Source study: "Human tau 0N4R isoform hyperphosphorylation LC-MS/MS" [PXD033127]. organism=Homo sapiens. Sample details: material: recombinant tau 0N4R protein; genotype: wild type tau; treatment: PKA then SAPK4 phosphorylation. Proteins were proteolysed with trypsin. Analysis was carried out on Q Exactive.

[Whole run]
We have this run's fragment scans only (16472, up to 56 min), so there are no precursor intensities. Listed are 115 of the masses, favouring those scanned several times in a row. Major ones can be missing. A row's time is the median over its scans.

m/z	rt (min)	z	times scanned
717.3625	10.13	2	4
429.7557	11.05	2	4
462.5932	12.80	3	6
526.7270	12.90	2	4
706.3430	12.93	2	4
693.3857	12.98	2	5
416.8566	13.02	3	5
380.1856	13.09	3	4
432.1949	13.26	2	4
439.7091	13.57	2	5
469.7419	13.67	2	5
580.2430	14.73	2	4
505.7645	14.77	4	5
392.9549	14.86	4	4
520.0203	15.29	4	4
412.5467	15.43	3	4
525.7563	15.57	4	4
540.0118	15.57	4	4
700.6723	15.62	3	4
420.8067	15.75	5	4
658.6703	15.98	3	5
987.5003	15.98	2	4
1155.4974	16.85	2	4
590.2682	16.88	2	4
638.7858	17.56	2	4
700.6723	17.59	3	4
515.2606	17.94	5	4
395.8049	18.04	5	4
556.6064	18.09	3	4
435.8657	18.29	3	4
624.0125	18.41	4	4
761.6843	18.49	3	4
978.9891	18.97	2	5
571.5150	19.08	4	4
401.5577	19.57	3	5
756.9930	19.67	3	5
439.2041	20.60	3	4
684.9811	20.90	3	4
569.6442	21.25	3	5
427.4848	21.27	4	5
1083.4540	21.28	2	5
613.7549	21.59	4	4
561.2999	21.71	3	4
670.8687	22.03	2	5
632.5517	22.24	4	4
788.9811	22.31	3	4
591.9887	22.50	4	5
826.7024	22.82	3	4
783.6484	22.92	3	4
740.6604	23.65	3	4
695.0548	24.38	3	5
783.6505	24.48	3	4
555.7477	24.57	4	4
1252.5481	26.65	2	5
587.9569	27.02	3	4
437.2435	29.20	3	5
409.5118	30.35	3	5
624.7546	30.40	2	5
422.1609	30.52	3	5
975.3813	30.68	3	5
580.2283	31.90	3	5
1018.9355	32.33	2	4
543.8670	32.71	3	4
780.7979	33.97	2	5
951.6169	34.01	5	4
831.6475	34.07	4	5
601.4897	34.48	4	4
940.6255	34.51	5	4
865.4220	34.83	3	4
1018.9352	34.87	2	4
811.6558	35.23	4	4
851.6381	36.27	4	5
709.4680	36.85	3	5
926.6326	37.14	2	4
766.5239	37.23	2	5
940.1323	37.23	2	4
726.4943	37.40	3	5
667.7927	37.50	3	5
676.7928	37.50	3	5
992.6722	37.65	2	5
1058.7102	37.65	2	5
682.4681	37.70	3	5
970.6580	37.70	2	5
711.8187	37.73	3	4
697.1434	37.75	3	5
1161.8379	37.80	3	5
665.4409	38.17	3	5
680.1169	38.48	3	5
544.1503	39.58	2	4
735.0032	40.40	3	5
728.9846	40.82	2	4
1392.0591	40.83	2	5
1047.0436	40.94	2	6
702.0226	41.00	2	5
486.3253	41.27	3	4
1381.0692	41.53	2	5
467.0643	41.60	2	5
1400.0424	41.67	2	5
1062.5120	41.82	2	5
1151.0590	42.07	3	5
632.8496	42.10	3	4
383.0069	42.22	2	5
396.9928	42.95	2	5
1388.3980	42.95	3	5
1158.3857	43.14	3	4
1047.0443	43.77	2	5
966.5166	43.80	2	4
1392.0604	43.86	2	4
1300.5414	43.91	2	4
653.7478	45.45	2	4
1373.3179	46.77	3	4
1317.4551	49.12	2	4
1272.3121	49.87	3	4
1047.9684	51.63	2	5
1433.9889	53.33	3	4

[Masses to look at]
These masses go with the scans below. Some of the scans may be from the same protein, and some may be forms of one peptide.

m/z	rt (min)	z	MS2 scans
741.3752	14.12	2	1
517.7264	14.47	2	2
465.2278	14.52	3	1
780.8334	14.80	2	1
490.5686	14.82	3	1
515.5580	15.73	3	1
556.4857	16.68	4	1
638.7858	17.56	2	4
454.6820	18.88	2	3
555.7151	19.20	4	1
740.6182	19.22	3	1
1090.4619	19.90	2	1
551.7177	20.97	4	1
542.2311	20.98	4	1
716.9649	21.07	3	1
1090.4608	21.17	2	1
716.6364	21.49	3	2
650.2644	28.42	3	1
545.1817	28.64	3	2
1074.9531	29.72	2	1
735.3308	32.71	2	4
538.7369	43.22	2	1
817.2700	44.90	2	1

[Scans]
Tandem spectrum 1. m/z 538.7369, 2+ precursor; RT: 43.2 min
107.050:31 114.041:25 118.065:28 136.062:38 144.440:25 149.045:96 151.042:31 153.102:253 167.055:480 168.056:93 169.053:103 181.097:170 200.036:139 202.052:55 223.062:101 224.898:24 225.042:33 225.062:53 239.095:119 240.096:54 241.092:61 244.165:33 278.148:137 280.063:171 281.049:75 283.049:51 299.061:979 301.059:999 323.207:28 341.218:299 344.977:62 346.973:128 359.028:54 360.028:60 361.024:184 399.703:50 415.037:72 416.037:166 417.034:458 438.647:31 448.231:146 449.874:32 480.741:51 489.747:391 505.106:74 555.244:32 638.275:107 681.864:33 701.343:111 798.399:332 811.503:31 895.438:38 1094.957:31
Peak identities: 244.165 -> y2 +PK, 341.218 -> y3 +P, 701.343 -> y7, 798.399 -> y8 +P, 399.703 -> y8²⁺, 448.231 -> y9²⁺ +P, 323.207 -> y3-H2O, 181.097 -> b2-H3PO4, 278.148 -> b3-H3PO4, 638.275 -> b7-H3PO4, 489.747 -> prec-H3PO4²⁺, 555.244 -> internal-PPSSGE
Suggested sequence: T(ph)PPSSGEPPK 0.95
From: Microtubule-associated protein tau (MAPT, P10636)

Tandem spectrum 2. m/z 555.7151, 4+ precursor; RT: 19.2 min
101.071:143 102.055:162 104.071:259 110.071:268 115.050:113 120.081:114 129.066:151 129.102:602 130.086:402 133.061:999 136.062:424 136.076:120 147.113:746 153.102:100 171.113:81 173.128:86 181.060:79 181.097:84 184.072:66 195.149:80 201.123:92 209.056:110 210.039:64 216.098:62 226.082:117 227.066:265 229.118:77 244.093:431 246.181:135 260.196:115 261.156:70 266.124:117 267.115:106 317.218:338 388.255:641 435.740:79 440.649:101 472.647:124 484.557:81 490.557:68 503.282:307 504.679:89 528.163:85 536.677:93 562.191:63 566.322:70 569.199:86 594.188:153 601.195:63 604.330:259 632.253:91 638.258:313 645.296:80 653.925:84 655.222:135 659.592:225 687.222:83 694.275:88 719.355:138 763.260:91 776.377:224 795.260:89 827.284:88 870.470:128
Peak identities: no assignments
Suggested sequence: no peptide assigned

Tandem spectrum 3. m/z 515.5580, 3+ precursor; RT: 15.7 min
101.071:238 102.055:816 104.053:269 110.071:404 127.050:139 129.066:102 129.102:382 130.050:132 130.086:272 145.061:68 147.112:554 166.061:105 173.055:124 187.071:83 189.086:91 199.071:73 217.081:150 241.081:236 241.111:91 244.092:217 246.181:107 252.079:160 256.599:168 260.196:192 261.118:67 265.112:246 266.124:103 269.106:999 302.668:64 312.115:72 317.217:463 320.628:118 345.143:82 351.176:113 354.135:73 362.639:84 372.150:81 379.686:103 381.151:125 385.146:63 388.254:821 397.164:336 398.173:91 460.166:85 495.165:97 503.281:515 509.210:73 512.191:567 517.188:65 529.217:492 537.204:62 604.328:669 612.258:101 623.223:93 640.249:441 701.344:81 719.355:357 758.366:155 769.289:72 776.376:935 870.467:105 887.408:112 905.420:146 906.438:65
Peak identities: 147.112 -> y1 +K, 260.196 -> y2 +L, 317.217 -> y3 +G, 388.254 -> y4 +A, 503.281 -> y5 +D, 604.328 -> y6 +T, 302.668 -> y6²⁺, 719.355 -> y7 +D, 776.376 -> y8 +G, 905.420 -> y9 +E, 269.106 -> b2 +MH, 397.164 -> b3 +Q, 512.191 -> b4 +D, 256.599 -> b4²⁺, 640.249 -> b5 +Q, 320.628 -> b5²⁺, 769.289 -> b6 +E, 385.146 -> b6²⁺, 129.102 -> y1-H2O, 130.086 -> y1-NH3, 701.344 -> y7-H2O, 351.176 -> y7-H2O²⁺, 758.366 -> y8-H2O, 379.686 -> y8-H2O²⁺, 887.408 -> y9-H2O, 495.165 -> b4-NH3, 623.223 -> b5-NH3, 312.115 -> b5-NH3²⁺, 241.111 -> a2, 612.258 -> a5, 129.066 -> internal-AG, 145.061 -> internal-GD-CO, 173.055 -> internal-GD, 187.071 -> internal-EG, 189.086 -> internal-DT-CO, 199.071 -> internal-DT-H2O, 217.081 -> internal-DT, 244.092 -> internal-QD, 266.124 -> internal-HQ, 372.150 -> internal-QDQ, 381.151 -> internal-HQD, 509.210 -> internal-HQDQ, 101.071 -> imm Q, 102.055 -> imm E, 104.053 -> imm M, 110.071 -> imm H
Suggested sequence: MHQDQEGDTDAGLK 0.99
From: Microtubule-associated protein tau (MAPT, P10636)

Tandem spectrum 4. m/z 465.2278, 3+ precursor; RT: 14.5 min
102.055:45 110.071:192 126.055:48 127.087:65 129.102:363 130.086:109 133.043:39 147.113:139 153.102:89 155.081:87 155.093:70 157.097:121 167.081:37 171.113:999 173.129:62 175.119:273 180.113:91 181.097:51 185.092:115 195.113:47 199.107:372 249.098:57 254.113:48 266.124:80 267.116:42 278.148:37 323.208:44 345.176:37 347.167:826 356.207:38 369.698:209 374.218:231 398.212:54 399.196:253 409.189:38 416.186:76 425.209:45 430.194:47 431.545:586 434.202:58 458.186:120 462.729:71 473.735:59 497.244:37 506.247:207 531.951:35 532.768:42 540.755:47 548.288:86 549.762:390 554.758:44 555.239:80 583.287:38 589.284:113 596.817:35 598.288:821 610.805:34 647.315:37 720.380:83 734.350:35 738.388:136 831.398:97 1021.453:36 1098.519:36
Peak identities: 175.119 -> y1 +R, 347.167 -> y3 +GD, 416.186 -> y4 +S(-h2o), 738.388 -> y7 +PPK, 369.698 -> y7²⁺, 462.729 -> y9²⁺ +GE, 506.247 -> y10²⁺ +S, 1098.519 -> y11 +S, 549.762 -> y11²⁺, 598.288 -> y12²⁺ +P, 399.196 -> y12³⁺, 431.545 -> y13³⁺ +P, 199.107 -> b2 +TP, 720.380 -> y7-H2O, 425.209 -> y8-H2O²⁺, 497.244 -> y10-H2O²⁺, 540.755 -> y11-H2O²⁺, 589.284 -> y12-H2O²⁺, 181.097 -> b2-H2O, 278.148 -> b3-H2O, 171.113 -> a2, 157.097 -> internal-PS-CO, 167.081 -> internal-PS-H2O, 185.092 -> internal-PS, 195.113 -> internal-PP, 323.208 -> internal-PPK, 458.186 -> internal-PSSGE, 555.239 -> internal-PPSSGE, 102.055 -> imm E
Suggested sequence: TPPSSGEPPKS(-h2o)GDR 0.75; alternatively TPPSSGEPPKSGD(-h2o)R 0.10; alternatively anything else 0.15
These differ only in where the modification sits.
From: Microtubule-associated protein tau (MAPT, P10636), if the peptide is right

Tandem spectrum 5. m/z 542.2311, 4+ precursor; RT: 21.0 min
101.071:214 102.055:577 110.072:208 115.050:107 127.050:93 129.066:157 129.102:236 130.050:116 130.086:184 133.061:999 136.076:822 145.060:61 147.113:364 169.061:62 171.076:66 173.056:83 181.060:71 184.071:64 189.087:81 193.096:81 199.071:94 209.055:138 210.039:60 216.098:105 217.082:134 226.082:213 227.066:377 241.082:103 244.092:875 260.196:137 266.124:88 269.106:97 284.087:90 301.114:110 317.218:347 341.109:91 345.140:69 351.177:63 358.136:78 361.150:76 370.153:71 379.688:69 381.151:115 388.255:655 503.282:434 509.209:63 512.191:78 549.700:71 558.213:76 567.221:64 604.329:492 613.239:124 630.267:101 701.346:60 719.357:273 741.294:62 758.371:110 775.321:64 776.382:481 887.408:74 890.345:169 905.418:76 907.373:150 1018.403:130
Against scan 3, this peptide measures about 621.24 Da heavier. The peaks in common include scan 3's y2, y3, y4, y5, y6, y7, y8 and y9. Shifted by that mass, divided by the ion's charge: scan 3's b2 to 890.345 (b8 here), b3 to 1018.403 (b9 here), b4²⁺ to 567.221 (b10²⁺ here).
Peak identities: 147.113 -> y1 +K, 260.196 -> y2 +L, 317.218 -> y3 +G, 388.255 -> y4 +A, 503.282 -> y5 +D, 604.329 -> y6 +T, 719.357 -> y7 +D, 776.382 -> y8 +G, 905.418 -> y9 +E, 244.092 -> b2 +DQ, 301.114 -> b3 +G, 358.136 -> b4 +G, 890.345 -> b8, 1018.403 -> b9 +Q, 567.221 -> b10²⁺ +D, 129.102 -> y1-H2O, 130.086 -> y1-NH3, 701.346 -> y7-H2O, 351.177 -> y7-H2O²⁺, 758.371 -> y8-H2O, 379.688 -> y8-H2O²⁺, 887.408 -> y9-H2O, 630.267 -> y12-NH3²⁺, 226.082 -> b2-H2O, 227.066 -> b2-NH3, 284.087 -> b3-NH3, 341.109 -> b4-NH3, 558.213 -> b10-H2O²⁺, 216.098 -> a2, 115.050 -> internal-GG, 129.066 -> internal-AG, 145.060 -> internal-GD-CO, 173.056 -> internal-GD, 189.087 -> internal-DT-CO, 199.071 -> internal-DT-H2O, 217.082 -> internal-DT, 266.124 -> internal-HQ, 269.106 -> internal-MH, 345.140 -> internal-TDAG, 370.153 -> internal-TMH, 381.151 -> internal-HQD, 509.209 -> internal-HQDQ, 512.191 -> internal-MHQD, 101.071 -> imm Q, 102.055 -> imm E, 110.072 -> imm H, 136.076 -> imm Y
Suggested sequence: DQGGYTMHQDQEGDTDAGLK 0.98
From: Microtubule-associated protein tau (MAPT, P10636)

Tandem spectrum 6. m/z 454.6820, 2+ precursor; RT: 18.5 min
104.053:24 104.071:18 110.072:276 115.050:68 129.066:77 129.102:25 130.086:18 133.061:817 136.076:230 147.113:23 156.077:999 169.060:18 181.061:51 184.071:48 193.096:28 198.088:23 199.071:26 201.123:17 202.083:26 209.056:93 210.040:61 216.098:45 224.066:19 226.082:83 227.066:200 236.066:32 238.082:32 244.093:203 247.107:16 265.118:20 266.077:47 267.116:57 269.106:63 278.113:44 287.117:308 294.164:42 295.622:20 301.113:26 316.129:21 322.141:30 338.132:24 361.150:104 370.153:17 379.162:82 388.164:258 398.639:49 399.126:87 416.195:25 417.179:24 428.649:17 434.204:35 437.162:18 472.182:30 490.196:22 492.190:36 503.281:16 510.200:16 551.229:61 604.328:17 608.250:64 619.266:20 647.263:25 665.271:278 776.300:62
Peak identities: 156.077 -> y1 +H, 287.117 -> y2 +M, 388.164 -> y3 +T, 551.229 -> y4 +Y, 608.250 -> y5 +G, 665.271 -> y6 +G, 244.093 -> b2 +DQ, 301.113 -> b3 +G, 269.106 -> y2-H2O, 370.153 -> y3-H2O, 267.116 -> y4-H2O²⁺, 295.622 -> y5-H2O²⁺, 647.263 -> y6-H2O, 776.300 -> y7-NH3, 226.082 -> b2-H2O, 227.066 -> b2-NH3, 216.098 -> a2, 115.050 -> internal-GG, 247.107 -> internal-YT-H2O, 265.118 -> internal-YT, 278.113 -> internal-GGY, 322.141 -> internal-GYT, 379.162 -> internal-GGYT, 104.053 -> imm M, 110.072 -> imm H, 136.076 -> imm Y
Suggested sequence: DQGGYTMH 0.99
From: Microtubule-associated protein tau (MAPT, P10636)

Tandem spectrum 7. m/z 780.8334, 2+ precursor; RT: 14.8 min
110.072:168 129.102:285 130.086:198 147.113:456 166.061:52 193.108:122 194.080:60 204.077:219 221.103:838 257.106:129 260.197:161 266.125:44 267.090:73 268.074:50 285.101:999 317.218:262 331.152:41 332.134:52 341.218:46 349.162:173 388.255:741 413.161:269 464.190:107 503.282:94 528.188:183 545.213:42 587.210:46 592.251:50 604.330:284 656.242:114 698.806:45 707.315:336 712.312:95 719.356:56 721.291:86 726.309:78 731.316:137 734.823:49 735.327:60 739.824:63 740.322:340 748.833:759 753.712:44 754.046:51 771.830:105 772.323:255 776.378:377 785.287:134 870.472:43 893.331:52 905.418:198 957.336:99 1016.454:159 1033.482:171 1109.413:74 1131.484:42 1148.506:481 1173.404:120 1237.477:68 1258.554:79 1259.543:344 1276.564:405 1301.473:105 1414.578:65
Relative to scan 3, this peptide measures about 16.00 Da heavier. The peaks in common include that scan's y2, y3, y4, y5, y6, y7, y8 and y9. Moved by the same mass: that scan's b2 to 285.101, b3 to 413.161, b4 to 528.188, b5 to 656.242, b6 to 785.287.
Peak identities: 147.113 -> y1 +K, 260.197 -> y2 +L, 317.218 -> y3 +G, 388.255 -> y4 +A, 503.282 -> y5 +D, 604.330 -> y6 +T, 719.356 -> y7 +D, 776.378 -> y8 +G, 905.418 -> y9 +E, 1033.482 -> y10 +Q, 1148.506 -> y11 +D, 1276.564 -> y12 +Q, 707.315 -> y13²⁺ +H, 285.101 -> b2 +M(ox)H, 413.161 -> b3 +Q, 528.188 -> b4 +D, 656.242 -> b5 +Q, 785.287 -> b6 +E, 957.336 -> b8 +GD, 1173.404 -> b10 +TD, 587.210 -> b10²⁺, 1301.473 -> b12 +AG, 129.102 -> y1-H2O, 130.086 -> y1-NH3, 1016.454 -> y10-NH3, 1131.484 -> y11-NH3, 1258.554 -> y12-H2O, 1259.543 -> y12-NH3, 698.806 -> y13-NH3²⁺, 221.103 -> b2-CH4SO, 267.090 -> b2-H2O, 349.162 -> b3-CH4SO, 464.190 -> b4-CH4SO, 592.251 -> b5-CH4SO, 721.291 -> b6-CH4SO, 1109.413 -> b10-CH4SO, 1237.477 -> b12-CH4SO, 257.106 -> a2, 748.833 -> prec-CH4SO²⁺, 771.830 -> prec-H2O²⁺, 772.323 -> prec-NH3²⁺, 266.125 -> internal-HQ, 110.072 -> imm H
Suggested sequence: M(ox)HQDQEGDTDAGLK 0.99
From: Microtubule-associated protein tau (MAPT, P10636)

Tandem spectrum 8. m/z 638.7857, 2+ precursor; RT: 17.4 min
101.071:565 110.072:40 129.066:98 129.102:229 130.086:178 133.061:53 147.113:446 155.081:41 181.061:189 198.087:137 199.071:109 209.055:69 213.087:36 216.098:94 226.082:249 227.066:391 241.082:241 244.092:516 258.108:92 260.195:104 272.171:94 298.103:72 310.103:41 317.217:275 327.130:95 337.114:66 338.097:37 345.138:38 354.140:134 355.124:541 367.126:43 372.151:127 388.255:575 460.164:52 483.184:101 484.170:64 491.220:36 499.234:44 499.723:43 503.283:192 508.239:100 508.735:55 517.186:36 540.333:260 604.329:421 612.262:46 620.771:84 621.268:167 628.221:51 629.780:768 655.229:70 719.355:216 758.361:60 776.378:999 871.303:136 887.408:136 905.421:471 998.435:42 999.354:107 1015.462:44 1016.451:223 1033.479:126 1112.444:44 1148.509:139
Compared with scan 3, the neutral mass is about 268.10 Da lighter. Shared peaks include scan 3's y2, y3, y4, y5, y6, y7, y8 and y9. Moved by the same mass: scan 3's b4 to 244.092 (b2 here), b5 to 372.151 (b3 here).
Peak identities: 147.113 -> y1 +K, 260.195 -> y2 +L, 317.217 -> y3 +G, 388.255 -> y4 +A, 503.283 -> y5 +D, 604.329 -> y6 +T, 719.355 -> y7 +D, 776.378 -> y8 +G, 905.421 -> y9 +E, 1033.479 -> y10 +Q, 1148.509 -> y11 +D, 244.092 -> b2 +QD, 372.151 -> b3 +Q, 129.102 -> y1-H2O, 130.086 -> y1-NH3, 758.361 -> y8-H2O, 887.408 -> y9-H2O, 1015.462 -> y10-H2O, 1016.451 -> y10-NH3, 508.239 -> y10-H2O²⁺, 508.735 -> y10-NH3²⁺, 226.082 -> b2-H2O, 227.066 -> b2-NH3, 354.140 -> b3-H2O, 355.124 -> b3-NH3, 483.184 -> b4-H2O, 484.170 -> b4-NH3, 655.229 -> b6-H2O, 871.303 -> b8-H2O, 1112.444 -> b11-H2O, 101.071 -> a1, 216.098 -> a2, 629.780 -> prec-H2O²⁺, 129.066 -> internal-AG, 258.108 -> internal-QE, 345.138 -> internal-TDAG
Suggested sequence: QDQEGDTDAGLK 0.99
From: Microtubule-associated protein tau (MAPT, P10636)

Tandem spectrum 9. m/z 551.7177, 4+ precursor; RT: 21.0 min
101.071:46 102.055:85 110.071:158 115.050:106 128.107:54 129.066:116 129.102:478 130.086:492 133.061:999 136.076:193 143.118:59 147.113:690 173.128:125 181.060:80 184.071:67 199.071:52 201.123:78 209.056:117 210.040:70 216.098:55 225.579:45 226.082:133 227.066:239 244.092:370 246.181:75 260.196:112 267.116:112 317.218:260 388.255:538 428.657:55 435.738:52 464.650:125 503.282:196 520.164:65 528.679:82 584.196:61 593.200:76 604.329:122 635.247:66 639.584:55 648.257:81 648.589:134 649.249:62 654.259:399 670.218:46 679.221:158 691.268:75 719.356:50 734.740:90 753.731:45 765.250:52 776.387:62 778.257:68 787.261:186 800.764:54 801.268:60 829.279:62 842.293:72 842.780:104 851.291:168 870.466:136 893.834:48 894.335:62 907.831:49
Peak identities: no assignments
Suggested sequence: not identified

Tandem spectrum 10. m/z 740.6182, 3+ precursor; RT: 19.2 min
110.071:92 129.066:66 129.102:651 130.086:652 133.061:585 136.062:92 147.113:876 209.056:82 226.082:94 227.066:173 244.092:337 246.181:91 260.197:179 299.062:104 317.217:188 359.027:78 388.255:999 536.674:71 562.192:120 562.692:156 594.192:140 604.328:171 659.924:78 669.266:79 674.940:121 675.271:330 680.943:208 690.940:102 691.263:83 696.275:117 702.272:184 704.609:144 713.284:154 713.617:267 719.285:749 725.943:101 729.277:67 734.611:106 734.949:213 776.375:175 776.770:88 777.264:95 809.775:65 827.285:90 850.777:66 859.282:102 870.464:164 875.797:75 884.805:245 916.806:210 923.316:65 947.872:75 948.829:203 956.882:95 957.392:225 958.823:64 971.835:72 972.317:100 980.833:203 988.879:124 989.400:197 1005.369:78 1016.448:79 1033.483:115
Peak identities: 147.113 -> y1 +K, 260.197 -> y2 +L, 317.217 -> y3 +G, 388.255 -> y4 +A, 604.328 -> y6 +TD, 776.375 -> y8 +GD, 1033.483 -> y10 +QE, 988.879 -> y18²⁺, 244.092 -> b2 +DQ, 594.192 -> b10²⁺, 859.282 -> b15²⁺, 916.806 -> b16²⁺ +D, 980.833 -> b18²⁺ +AG, 129.102 -> y1-H2O, 130.086 -> y1-NH3, 1016.448 -> y10-NH3, 956.882 -> y18-CH4SO²⁺, 226.082 -> b2-H2O, 227.066 -> b2-NH3, 850.777 -> b15-NH3²⁺, 971.835 -> b18-H2O²⁺, 972.317 -> b18-NH3²⁺, 719.285 -> prec-CH4SO³⁺, 734.611 -> prec-H2O³⁺, 734.949 -> prec-NH3³⁺, 129.066 -> internal-AG, 110.071 -> imm H
Suggested sequence: DQGGYTM(ox)HQDQEGDTDAGLK, carrying a calcium ion in place of two protons (+37.947 Da) at an undetermined site 0.40; alternatively anything else 0.60
From: Microtubule-associated protein tau (MAPT, P10636), if the peptide is right

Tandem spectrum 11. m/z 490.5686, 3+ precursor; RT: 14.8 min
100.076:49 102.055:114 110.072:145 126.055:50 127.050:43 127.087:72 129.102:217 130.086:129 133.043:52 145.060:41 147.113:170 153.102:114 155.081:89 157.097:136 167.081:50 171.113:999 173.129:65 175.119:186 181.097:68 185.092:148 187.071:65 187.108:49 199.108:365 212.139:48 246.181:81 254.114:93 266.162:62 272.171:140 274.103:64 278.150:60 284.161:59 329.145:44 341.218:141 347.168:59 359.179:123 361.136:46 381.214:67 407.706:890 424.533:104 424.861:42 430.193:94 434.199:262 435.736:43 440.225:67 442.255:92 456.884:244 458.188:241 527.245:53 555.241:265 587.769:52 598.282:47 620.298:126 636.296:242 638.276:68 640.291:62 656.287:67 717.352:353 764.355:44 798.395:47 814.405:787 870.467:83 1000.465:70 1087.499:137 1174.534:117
Peak identities: 175.119 -> y1 +R, 347.168 -> y3 +GD, 434.199 -> y4 +S, 620.298 -> y5 +K(cm), 717.352 -> y6 +P, 359.179 -> y6²⁺, 814.405 -> y7 +P, 407.706 -> y7²⁺, 1000.465 -> y9 +GE, 1087.499 -> y10 +S, 1174.534 -> y11 +S, 587.769 -> y11²⁺, 636.296 -> y12²⁺ +P, 424.533 -> y12³⁺, 456.884 -> y13³⁺ +P, 199.108 -> b2 +TP, 527.245 -> b6, 656.287 -> b7 +E, 181.097 -> b2-H2O, 278.150 -> b3-H2O, 638.276 -> b7-H2O, 171.113 -> a2, 127.050 -> internal-SG-H2O, 145.060 -> internal-SG, 157.097 -> internal-PS-CO, 167.081 -> internal-PS-H2O, 185.092 -> internal-PS, 187.071 -> internal-GE, 274.103 -> internal-SGE, 284.161 -> internal-PK(cm), 329.145 -> internal-PSSG, 361.136 -> internal-SSGE, 381.214 -> internal-PPK(cm), 458.188 -> internal-PSSGE, 555.241 -> internal-PPSSGE, 640.291 -> internal-PPK(cm)SGD, 102.055 -> imm E
Suggested sequence: TPPSSGEPPK(cm)SGDR 0.75; alternatively anything else 0.25
From: Microtubule-associated protein tau (MAPT, P10636), if the peptide is right

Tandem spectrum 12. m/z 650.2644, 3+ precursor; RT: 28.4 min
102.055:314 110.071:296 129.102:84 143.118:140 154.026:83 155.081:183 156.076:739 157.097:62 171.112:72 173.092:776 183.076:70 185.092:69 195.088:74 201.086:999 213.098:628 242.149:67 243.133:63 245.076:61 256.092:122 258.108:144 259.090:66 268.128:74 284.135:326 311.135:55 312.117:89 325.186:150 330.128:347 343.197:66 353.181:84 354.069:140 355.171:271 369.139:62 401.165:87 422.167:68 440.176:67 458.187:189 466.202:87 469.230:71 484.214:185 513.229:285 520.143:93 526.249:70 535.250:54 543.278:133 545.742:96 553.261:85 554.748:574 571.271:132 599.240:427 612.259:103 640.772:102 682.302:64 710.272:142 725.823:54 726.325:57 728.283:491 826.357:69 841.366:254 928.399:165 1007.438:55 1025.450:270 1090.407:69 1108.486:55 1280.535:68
Peak identities: 156.076 -> y1 +H, 213.098 -> y2 +G, 284.135 -> y3 +A, 355.171 -> y4 +A, 484.214 -> y5 +E, 599.240 -> y6 +D, 728.283 -> y7 +E, 841.366 -> y8 +L, 928.399 -> y9 +S, 1025.450 -> y10 +P, 513.229 -> y10²⁺, 201.086 -> b2 +AE, 330.128 -> b3 +E, 401.165 -> b4 +A, 458.187 -> b5 +G, 571.271 -> b6 +I, 195.088 -> y2-H2O, 466.202 -> y5-H2O, 710.272 -> y7-H2O, 1007.438 -> y10-H2O, 1108.486 -> y11-H3PO4, 554.748 -> y11-H3PO4²⁺, 612.259 -> y12-H3PO4²⁺, 1280.535 -> y13-H3PO4, 640.772 -> y13-H3PO4²⁺, 725.823 -> y15-H3PO4²⁺, 183.076 -> b2-H2O, 312.117 -> b3-H2O, 440.176 -> b5-H2O, 553.261 -> b6-H2O, 826.357 -> b9-H3PO4, 1090.407 -> b11-H2O, 173.092 -> a2, 543.278 -> a6, 143.118 -> internal-GI-CO, 157.097 -> internal-PS-CO, 171.112 -> internal-GI, 185.092 -> internal-PS, 242.149 -> internal-AGI, 243.133 -> internal-LE, 245.076 -> internal-ED, 258.108 -> internal-EAG, 259.090 -> internal-EE, 354.069 -> internal-GDT(ph), 102.055 -> imm E, 110.071 -> imm H, 726.325 -> y15-H3PO4²⁺+i
Suggested sequence: AEEAGIGDT(ph)PSLEDEAAGH 0.99
From: Microtubule-associated protein tau (MAPT, P10636)

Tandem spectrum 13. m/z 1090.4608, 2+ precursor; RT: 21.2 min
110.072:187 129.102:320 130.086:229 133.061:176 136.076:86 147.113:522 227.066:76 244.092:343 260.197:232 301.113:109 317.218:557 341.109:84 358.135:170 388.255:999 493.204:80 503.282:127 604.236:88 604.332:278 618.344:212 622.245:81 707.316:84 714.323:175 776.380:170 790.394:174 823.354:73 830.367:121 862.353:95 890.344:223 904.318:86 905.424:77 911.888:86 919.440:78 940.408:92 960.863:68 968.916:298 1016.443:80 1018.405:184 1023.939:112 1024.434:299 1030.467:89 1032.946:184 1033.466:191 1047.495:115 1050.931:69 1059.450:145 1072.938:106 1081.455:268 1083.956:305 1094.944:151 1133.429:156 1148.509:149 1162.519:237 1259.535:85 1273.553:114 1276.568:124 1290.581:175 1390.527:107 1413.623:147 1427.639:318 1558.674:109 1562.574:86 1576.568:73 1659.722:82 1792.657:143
Peak identities: no assignments
Suggested sequence: unassigned

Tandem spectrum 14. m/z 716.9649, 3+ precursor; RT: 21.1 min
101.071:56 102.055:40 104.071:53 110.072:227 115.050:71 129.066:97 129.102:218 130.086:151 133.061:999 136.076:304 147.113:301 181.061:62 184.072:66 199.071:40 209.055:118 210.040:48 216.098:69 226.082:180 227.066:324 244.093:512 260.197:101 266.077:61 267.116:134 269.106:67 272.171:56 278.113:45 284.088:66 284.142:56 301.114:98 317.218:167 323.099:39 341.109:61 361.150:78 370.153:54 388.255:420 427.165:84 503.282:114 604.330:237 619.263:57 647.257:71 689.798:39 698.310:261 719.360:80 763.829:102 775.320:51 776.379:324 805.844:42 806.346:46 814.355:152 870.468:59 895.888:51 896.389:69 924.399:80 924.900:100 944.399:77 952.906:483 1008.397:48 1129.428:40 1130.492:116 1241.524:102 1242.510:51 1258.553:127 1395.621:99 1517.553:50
Peak identities: 147.113 -> y1 +K, 260.197 -> y2 +L, 317.218 -> y3 +G, 388.255 -> y4 +A, 503.282 -> y5 +D, 604.330 -> y6 +T, 719.360 -> y7 +D, 776.379 -> y8 +G, 244.093 -> b2 +DQ, 301.114 -> b3 +G, 129.102 -> y1-H2O, 130.086 -> y1-NH3, 1130.492 -> y11-H2O, 1241.524 -> y12-H2O, 1242.510 -> y12-NH3, 689.798 -> y13-H2O²⁺, 805.844 -> y15-H2O²⁺, 944.399 -> y18-H2O²⁺, 226.082 -> b2-H2O, 227.066 -> b2-NH3, 284.088 -> b3-NH3, 341.109 -> b4-NH3, 216.098 -> a2, 115.050 -> internal-GG, 129.066 -> internal-AG, 269.106 -> internal-MH, 278.113 -> internal-GGY, 370.153 -> internal-TMH, 101.071 -> imm Q, 102.055 -> imm E, 110.072 -> imm H, 136.076 -> imm Y, 806.346 -> y15-H2O²⁺+i
Suggested sequence: DQGGYTMHQ(-nh3)DQEGDTDAGLK 0.45; alternatively DQGGYTMHQDQ(-nh3)EGDTDAGLK 0.20; alternatively DQ(-nh3)GGYTMHQDQEGDTDAGLK 0.05; alternatively anything else 0.30
These differ only in where the modification sits.
From: Microtubule-associated protein tau (MAPT, P10636), if the peptide is right

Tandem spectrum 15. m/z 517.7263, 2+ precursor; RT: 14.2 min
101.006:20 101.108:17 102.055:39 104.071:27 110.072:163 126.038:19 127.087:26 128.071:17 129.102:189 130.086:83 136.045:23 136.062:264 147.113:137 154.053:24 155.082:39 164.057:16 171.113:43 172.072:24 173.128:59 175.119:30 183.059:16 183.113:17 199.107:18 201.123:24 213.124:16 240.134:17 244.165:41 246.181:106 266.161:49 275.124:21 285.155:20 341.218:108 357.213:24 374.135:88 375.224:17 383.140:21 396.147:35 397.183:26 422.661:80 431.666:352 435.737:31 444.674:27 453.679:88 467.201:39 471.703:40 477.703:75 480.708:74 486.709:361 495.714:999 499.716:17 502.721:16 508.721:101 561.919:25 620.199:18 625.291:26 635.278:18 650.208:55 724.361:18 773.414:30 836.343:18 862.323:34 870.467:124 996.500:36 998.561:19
Peak identities: 147.113 -> y1 +K, 244.165 -> y2 +P, 341.218 -> y3 +P, 836.343 -> y8, 467.201 -> y9²⁺ +P, 199.107 -> b2 +TP, 129.102 -> y1-H2O, 130.086 -> y1-NH3, 171.113 -> a2, 508.721 -> prec-H2O²⁺, 101.108 -> imm K
Suggested sequence: TPPSSGEPPK and a calcium ion in place of two protons (+37.947 Da), position not fixed by the fragments 0.40; alternatively anything else 0.60
From: Microtubule-associated protein tau (MAPT, P10636), if the peptide is right

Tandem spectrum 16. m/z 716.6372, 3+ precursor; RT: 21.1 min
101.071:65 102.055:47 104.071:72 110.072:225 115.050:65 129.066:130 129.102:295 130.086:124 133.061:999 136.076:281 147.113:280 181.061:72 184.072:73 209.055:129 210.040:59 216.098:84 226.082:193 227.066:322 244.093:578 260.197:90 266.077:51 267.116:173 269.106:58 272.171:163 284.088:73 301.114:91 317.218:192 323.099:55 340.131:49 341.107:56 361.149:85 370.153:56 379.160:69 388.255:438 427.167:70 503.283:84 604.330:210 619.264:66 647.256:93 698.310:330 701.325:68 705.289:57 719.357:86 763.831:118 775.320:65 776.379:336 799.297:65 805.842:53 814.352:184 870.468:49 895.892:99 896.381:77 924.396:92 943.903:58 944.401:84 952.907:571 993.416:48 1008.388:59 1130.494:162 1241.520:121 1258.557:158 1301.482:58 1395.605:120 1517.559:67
Peak identities: 147.113 -> y1 +K, 260.197 -> y2 +L, 317.218 -> y3 +G, 388.255 -> y4 +A, 503.283 -> y5 +D, 604.330 -> y6 +T, 719.357 -> y7 +D, 776.379 -> y8 +G, 1130.494 -> y11 +DQE(-h2o), 1258.557 -> y12 +Q, 1395.605 -> y13 +H, 698.310 -> y13²⁺, 763.831 -> y14²⁺ +M, 814.352 -> y15²⁺ +T, 895.892 -> y16²⁺ +Y, 924.396 -> y17²⁺ +G, 952.907 -> y18²⁺ +G, 244.093 -> b2 +DQ, 301.114 -> b3 +G, 129.102 -> y1-H2O, 130.086 -> y1-NH3, 1241.520 -> y12-NH3, 805.842 -> y15-NH3²⁺, 943.903 -> y18-H2O²⁺, 944.401 -> y18-NH3²⁺, 226.082 -> b2-H2O, 227.066 -> b2-NH3, 284.088 -> b3-NH3, 341.107 -> b4-NH3, 216.098 -> a2, 115.050 -> internal-GG, 129.066 -> internal-AG, 269.106 -> internal-MH, 370.153 -> internal-TMH, 379.160 -> internal-GGYT, 101.071 -> imm Q, 110.072 -> imm H, 136.076 -> imm Y
Suggested sequence: DQGGYTMHQDQE(-h2o)GDTDAGLK 0.45; alternatively DQGGYTMHQD(-h2o)QEGDTDAGLK 0.40
These differ only in where the modification sits.
From: Microtubule-associated protein tau (MAPT, P10636)

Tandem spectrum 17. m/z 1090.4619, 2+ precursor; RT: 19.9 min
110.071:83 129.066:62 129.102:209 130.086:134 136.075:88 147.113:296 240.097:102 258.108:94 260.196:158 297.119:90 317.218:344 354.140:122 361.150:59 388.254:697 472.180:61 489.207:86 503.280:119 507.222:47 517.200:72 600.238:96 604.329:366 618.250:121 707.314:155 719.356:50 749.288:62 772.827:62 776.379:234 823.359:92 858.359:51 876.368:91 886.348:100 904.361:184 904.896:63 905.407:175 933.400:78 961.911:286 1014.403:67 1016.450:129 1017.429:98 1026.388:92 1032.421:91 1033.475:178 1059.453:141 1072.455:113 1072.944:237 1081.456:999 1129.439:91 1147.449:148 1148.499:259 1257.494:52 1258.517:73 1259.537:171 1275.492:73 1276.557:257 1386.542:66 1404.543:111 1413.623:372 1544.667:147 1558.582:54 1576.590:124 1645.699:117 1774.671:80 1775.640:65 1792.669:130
Peak identities: no assignments
Suggested sequence: none found

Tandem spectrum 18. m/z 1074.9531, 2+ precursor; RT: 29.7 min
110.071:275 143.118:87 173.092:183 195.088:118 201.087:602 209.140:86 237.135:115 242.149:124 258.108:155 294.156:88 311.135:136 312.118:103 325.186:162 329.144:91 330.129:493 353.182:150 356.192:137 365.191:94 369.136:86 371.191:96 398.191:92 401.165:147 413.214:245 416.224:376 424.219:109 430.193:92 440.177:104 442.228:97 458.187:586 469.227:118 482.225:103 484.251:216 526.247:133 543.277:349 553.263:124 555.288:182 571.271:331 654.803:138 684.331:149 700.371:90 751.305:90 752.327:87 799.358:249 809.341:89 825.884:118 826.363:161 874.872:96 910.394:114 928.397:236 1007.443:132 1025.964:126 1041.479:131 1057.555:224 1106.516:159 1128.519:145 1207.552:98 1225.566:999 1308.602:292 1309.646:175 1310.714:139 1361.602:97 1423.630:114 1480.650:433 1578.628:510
Relative to scan 12, this peptide measures about 200.12 Da heavier. The peaks in common include scan 12's b2, b3, b4, b5 and b6. Moved by the same mass: scan 12's y1 to 356.192 (y3 here), y2 to 413.214 (y4 here), y3 to 484.251 (y5 here), y4 to 555.288 (y6 here), y5 to 684.331 (y7 here).
Peak identities: 356.192 -> y3 +HVT, 413.214 -> y4 +G, 484.251 -> y5 +A, 555.288 -> y6 +A, 684.331 -> y7 +E, 799.358 -> y8 +D, 928.397 -> y9 +E, 1041.479 -> y10 +L, 1128.519 -> y11 +S, 1225.566 -> y12 +P, 1578.628 -> y15 +GDT(ph), 874.872 -> y17²⁺ +GI, 910.394 -> y18²⁺ +A, 201.087 -> b2 +AE, 330.129 -> b3 +E, 401.165 -> b4 +A, 458.187 -> b5 +G, 571.271 -> b6 +I, 1207.552 -> y12-H2O, 1308.602 -> y13-H3PO4, 654.803 -> y13-H3PO4²⁺, 1423.630 -> y14-H3PO4, 1480.650 -> y15-H3PO4, 825.884 -> y17-H3PO4²⁺, 312.118 -> b3-H2O, 440.177 -> b5-H2O, 553.263 -> b6-H2O, 826.363 -> b9-H3PO4, 173.092 -> a2, 430.193 -> a5, 543.277 -> a6, 1025.964 -> prec-H3PO4²⁺, 195.088 -> internal-GH, 209.140 -> internal-HV-CO, 237.135 -> internal-HV, 242.149 -> internal-AGI, 258.108 -> internal-EAG, 294.156 -> internal-GHV, 329.144 -> internal-EAAG, 365.191 -> internal-AGHV, 371.191 -> internal-EAGI, 110.071 -> imm H
Suggested sequence: AEEAGIGDT(ph)PSLEDEAAGHVT 0.99
From: Microtubule-associated protein tau (MAPT, P10636)

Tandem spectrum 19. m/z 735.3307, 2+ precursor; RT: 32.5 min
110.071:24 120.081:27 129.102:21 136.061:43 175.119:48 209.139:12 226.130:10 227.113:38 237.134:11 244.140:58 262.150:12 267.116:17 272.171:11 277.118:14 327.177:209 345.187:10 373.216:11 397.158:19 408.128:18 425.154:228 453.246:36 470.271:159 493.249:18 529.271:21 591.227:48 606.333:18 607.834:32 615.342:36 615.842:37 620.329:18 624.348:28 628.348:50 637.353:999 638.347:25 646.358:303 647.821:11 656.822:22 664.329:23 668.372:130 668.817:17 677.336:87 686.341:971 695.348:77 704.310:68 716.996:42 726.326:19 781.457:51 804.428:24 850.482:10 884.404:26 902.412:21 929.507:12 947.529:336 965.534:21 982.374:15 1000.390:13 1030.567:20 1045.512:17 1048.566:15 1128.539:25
Peak identities: 175.119 -> y1 +R, 373.216 -> y3 +PT, 470.271 -> y4 +P, 668.372 -> y6 +PT, 781.457 -> y7 +L, 1045.512 -> y9 +PS(ph), 244.140 -> b2 +SR, 425.154 -> b3 +T(ph), 1000.390 -> b8, 453.246 -> y4-NH3, 850.482 -> y8-H3PO4, 947.529 -> y9-H3PO4, 1128.539 -> y10-H3PO4, 226.130 -> b2-H2O, 227.113 -> b2-NH3, 327.177 -> b3-H3PO4, 408.128 -> b3-NH3, 591.227 -> b5-H3PO4, 704.310 -> b6-H3PO4, 902.412 -> b8-H3PO4, 982.374 -> b8-H2O, 397.158 -> a3, 686.341 -> prec-H3PO4²⁺, 726.326 -> prec-H2O²⁺
Suggested sequence: SRT(ph)PS(ph)LPTPPTR 0.99
From: Microtubule-associated protein tau (MAPT, P10636)

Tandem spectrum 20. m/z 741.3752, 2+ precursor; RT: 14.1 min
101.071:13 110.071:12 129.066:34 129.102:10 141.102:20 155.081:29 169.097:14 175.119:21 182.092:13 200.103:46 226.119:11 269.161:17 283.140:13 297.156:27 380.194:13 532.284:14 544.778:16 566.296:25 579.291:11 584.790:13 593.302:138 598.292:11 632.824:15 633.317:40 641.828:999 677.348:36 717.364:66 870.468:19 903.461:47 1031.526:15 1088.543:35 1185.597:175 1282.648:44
Peak identities: 175.119 -> y1 +R, 532.284 -> y5, 717.364 -> y7 +GQ, 903.461 -> y8 +K(cm), 1031.526 -> y9 +Q, 1088.543 -> y10 +G, 544.778 -> y10²⁺, 1185.597 -> y11 +P, 593.302 -> y11²⁺, 1282.648 -> y12 +P, 641.828 -> y12²⁺, 677.348 -> y13²⁺ +A, 129.066 -> b2 +GA, 200.103 -> b3 +A, 297.156 -> b4 +P, 579.291 -> b7 +PGQ, 584.790 -> y11-NH3²⁺, 632.824 -> y12-H2O²⁺, 633.317 -> y12-NH3²⁺, 182.092 -> b3-H2O, 101.071 -> a2, 269.161 -> a4, 141.102 -> internal-AP-CO, 155.081 -> internal-PG, 169.097 -> internal-AP, 283.140 -> internal-PGQ, 380.194 -> internal-PPGQ, 566.296 -> internal-PPGQK(cm)
Suggested sequence: GAAPPGQK(cm)GQANATR 0.75; alternatively anything else 0.25
From: Microtubule-associated protein tau (MAPT, P10636), if the peptide is right

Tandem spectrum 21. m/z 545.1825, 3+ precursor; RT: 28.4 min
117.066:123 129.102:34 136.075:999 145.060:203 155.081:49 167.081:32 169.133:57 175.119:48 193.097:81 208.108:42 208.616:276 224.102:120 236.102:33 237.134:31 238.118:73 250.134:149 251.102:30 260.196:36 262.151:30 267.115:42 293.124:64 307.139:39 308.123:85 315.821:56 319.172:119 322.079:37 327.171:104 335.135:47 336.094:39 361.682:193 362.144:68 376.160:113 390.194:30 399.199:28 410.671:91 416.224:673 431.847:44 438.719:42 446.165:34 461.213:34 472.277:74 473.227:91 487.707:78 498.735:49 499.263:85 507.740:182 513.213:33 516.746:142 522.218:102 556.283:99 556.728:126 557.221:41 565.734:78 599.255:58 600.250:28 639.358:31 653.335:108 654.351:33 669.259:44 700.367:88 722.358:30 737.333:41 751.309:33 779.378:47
Peak identities: 175.119 -> y1 +R, 262.151 -> y2 +S, 319.172 -> y3 +G, 416.224 -> y4 +P, 208.616 -> y4²⁺, 751.309 -> y7 +PGT(ph), 376.160 -> y7²⁺, 145.060 -> b2 +SG, 308.123 -> b3 +Y, 399.199 -> y4-NH3, 499.263 -> y5-H3PO4, 250.134 -> y5-H3PO4²⁺, 556.283 -> y6-H3PO4, 653.335 -> y7-H3PO4, 327.171 -> y7-H3PO4²⁺, 410.671 -> y8-H3PO4²⁺, 487.707 -> y10-H3PO4²⁺, 117.066 -> a2, 155.081 -> internal-PG, 251.102 -> internal-YS, 322.079 -> internal-S(ph)PG, 336.094 -> internal-PGT(ph), 136.075 -> imm Y
Suggested sequence: SGYSS(ph)PGS(ph)PGT(ph)PGSR 0.80; alternatively SGYS(ph)SPGS(ph)PGT(ph)PGSR 0.15
These differ only in where the modification sits.
From: Microtubule-associated protein tau (MAPT, P10636)

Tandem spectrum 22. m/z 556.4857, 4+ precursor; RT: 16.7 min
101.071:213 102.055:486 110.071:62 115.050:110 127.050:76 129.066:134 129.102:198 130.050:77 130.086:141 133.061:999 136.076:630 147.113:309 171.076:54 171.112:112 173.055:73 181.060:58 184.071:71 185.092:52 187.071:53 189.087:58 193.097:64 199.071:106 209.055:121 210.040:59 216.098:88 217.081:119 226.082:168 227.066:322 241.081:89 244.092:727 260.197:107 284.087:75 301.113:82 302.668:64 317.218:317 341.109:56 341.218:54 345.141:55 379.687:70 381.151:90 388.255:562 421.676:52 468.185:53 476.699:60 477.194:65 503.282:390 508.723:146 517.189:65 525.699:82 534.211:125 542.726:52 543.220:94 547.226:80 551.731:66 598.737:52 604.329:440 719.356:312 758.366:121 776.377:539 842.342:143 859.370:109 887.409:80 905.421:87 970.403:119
Peak identities: 147.113 -> y1 +K, 260.197 -> y2 +L, 317.218 -> y3 +G, 388.255 -> y4 +A, 503.282 -> y5 +D, 604.329 -> y6 +T, 302.668 -> y6²⁺, 719.356 -> y7 +D, 776.377 -> y8 +G, 905.421 -> y9 +E, 244.092 -> b2 +DQ, 301.113 -> b3 +G, 129.102 -> y1-H2O, 130.086 -> y1-NH3, 758.366 -> y8-H2O, 379.687 -> y8-H2O²⁺, 887.409 -> y9-H2O, 226.082 -> b2-H2O, 227.066 -> b2-NH3, 284.087 -> b3-NH3, 341.109 -> b4-NH3, 216.098 -> a2, 115.050 -> internal-GG, 129.066 -> internal-AG, 171.112 -> internal-GL, 173.055 -> internal-GD, 187.071 -> internal-EG, 189.087 -> internal-DT-CO, 199.071 -> internal-DT-H2O, 217.081 -> internal-DT, 345.141 -> internal-TDAG, 101.071 -> imm Q, 102.055 -> imm E, 110.071 -> imm H, 136.076 -> imm Y
Suggested sequence: DQGGYTMH(cam)QDQEGDTDAGLK 0.30; alternatively DQGGYTM(cam)HQDQEGDTDAGLK 0.30; alternatively DQGGYTMHQD(cam)QEGDTDAGLK 0.10; alternatively anything else 0.30
These differ only in where the modification sits.
From: Microtubule-associated protein tau (MAPT, P10636), if the peptide is right

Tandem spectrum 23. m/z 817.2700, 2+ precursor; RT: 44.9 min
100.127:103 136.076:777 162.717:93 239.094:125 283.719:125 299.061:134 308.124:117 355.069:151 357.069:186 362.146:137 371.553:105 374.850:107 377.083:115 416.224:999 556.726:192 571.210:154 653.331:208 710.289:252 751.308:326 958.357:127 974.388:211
Peak identities: 416.224 -> y4, 751.308 -> y7 +PGT(ph), 308.124 -> b3 +SGY, 653.331 -> y7-H3PO4, 571.210 -> y11-H3PO4²⁺, 136.076 -> imm Y
Suggested sequence: SGYSS(ph)PGS(ph)PGT(ph)PGSR 0.60; alternatively SGYS(ph)S(ph)PGSPGT(ph)PGSR 0.10; alternatively SGYS(ph)SPGS(ph)PGT(ph)PGSR 0.05; alternatively anything else 0.25
These differ only in where the modification sits.
From: Microtubule-associated protein tau (MAPT, P10636), if the peptide is right

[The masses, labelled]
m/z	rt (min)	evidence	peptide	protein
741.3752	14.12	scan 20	GAAPPGQK(cm)GQANATR (uncertain)	MAPT, if the peptide is right
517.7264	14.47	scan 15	TPPSSGEPPK and a calcium ion in place of two protons (+37.947 Da), position not fixed by the fragments (only a guess)	MAPT, if the peptide is right
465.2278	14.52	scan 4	TPPSSGEPPKS(-h2o)GDR (uncertain)	MAPT, if the peptide is right
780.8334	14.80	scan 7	M(ox)HQDQEGDTDAGLK	MAPT
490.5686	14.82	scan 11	TPPSSGEPPK(cm)SGDR (uncertain)	MAPT, if the peptide is right
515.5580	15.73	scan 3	MHQDQEGDTDAGLK	MAPT
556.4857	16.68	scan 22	DQGGYTMH(cam)QDQEGDTDAGLK (only a guess)	MAPT, if the peptide is right
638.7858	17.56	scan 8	QDQEGDTDAGLK	MAPT
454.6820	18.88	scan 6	DQGGYTMH	MAPT
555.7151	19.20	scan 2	unknown	-
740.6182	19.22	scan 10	DQGGYTM(ox)HQDQEGDTDAGLK with a calcium ion in place of two protons (+37.947 Da) (unlocalised) (only a guess)	MAPT, if the peptide is right
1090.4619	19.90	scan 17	unknown	-
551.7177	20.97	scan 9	unknown	-
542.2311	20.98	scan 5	DQGGYTMHQDQEGDTDAGLK	MAPT
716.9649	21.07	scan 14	DQGGYTMHQ(-nh3)DQEGDTDAGLK (only a guess)	MAPT, if the peptide is right
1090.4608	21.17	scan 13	unknown	-
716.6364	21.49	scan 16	DQGGYTMHQDQE(-h2o)GDTDAGLK (site uncertain)	MAPT
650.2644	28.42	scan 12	AEEAGIGDT(ph)PSLEDEAAGH	MAPT
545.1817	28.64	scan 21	SGYSS(ph)PGS(ph)PGT(ph)PGSR (site uncertain)	MAPT
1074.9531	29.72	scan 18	AEEAGIGDT(ph)PSLEDEAAGHVT	MAPT
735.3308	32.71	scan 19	SRT(ph)PS(ph)LPTPPTR	MAPT
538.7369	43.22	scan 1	T(ph)PPSSGEPPK	MAPT
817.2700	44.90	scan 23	SGYSS(ph)PGS(ph)PGT(ph)PGSR (uncertain)	MAPT, if the peptide is right

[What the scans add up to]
- Scans 1, 3, 5, 6, 7, 8, 12, 16, 18, 19 and 21: 9 peptides of Microtubule-associated protein tau (MAPT, P10636). These scans cover residues 25-44, 103-123, 498-507 and 512-538 of its 758 residues. Scans 4, 10, 11, 14, 15, 20, 22 and 23 may belong here too.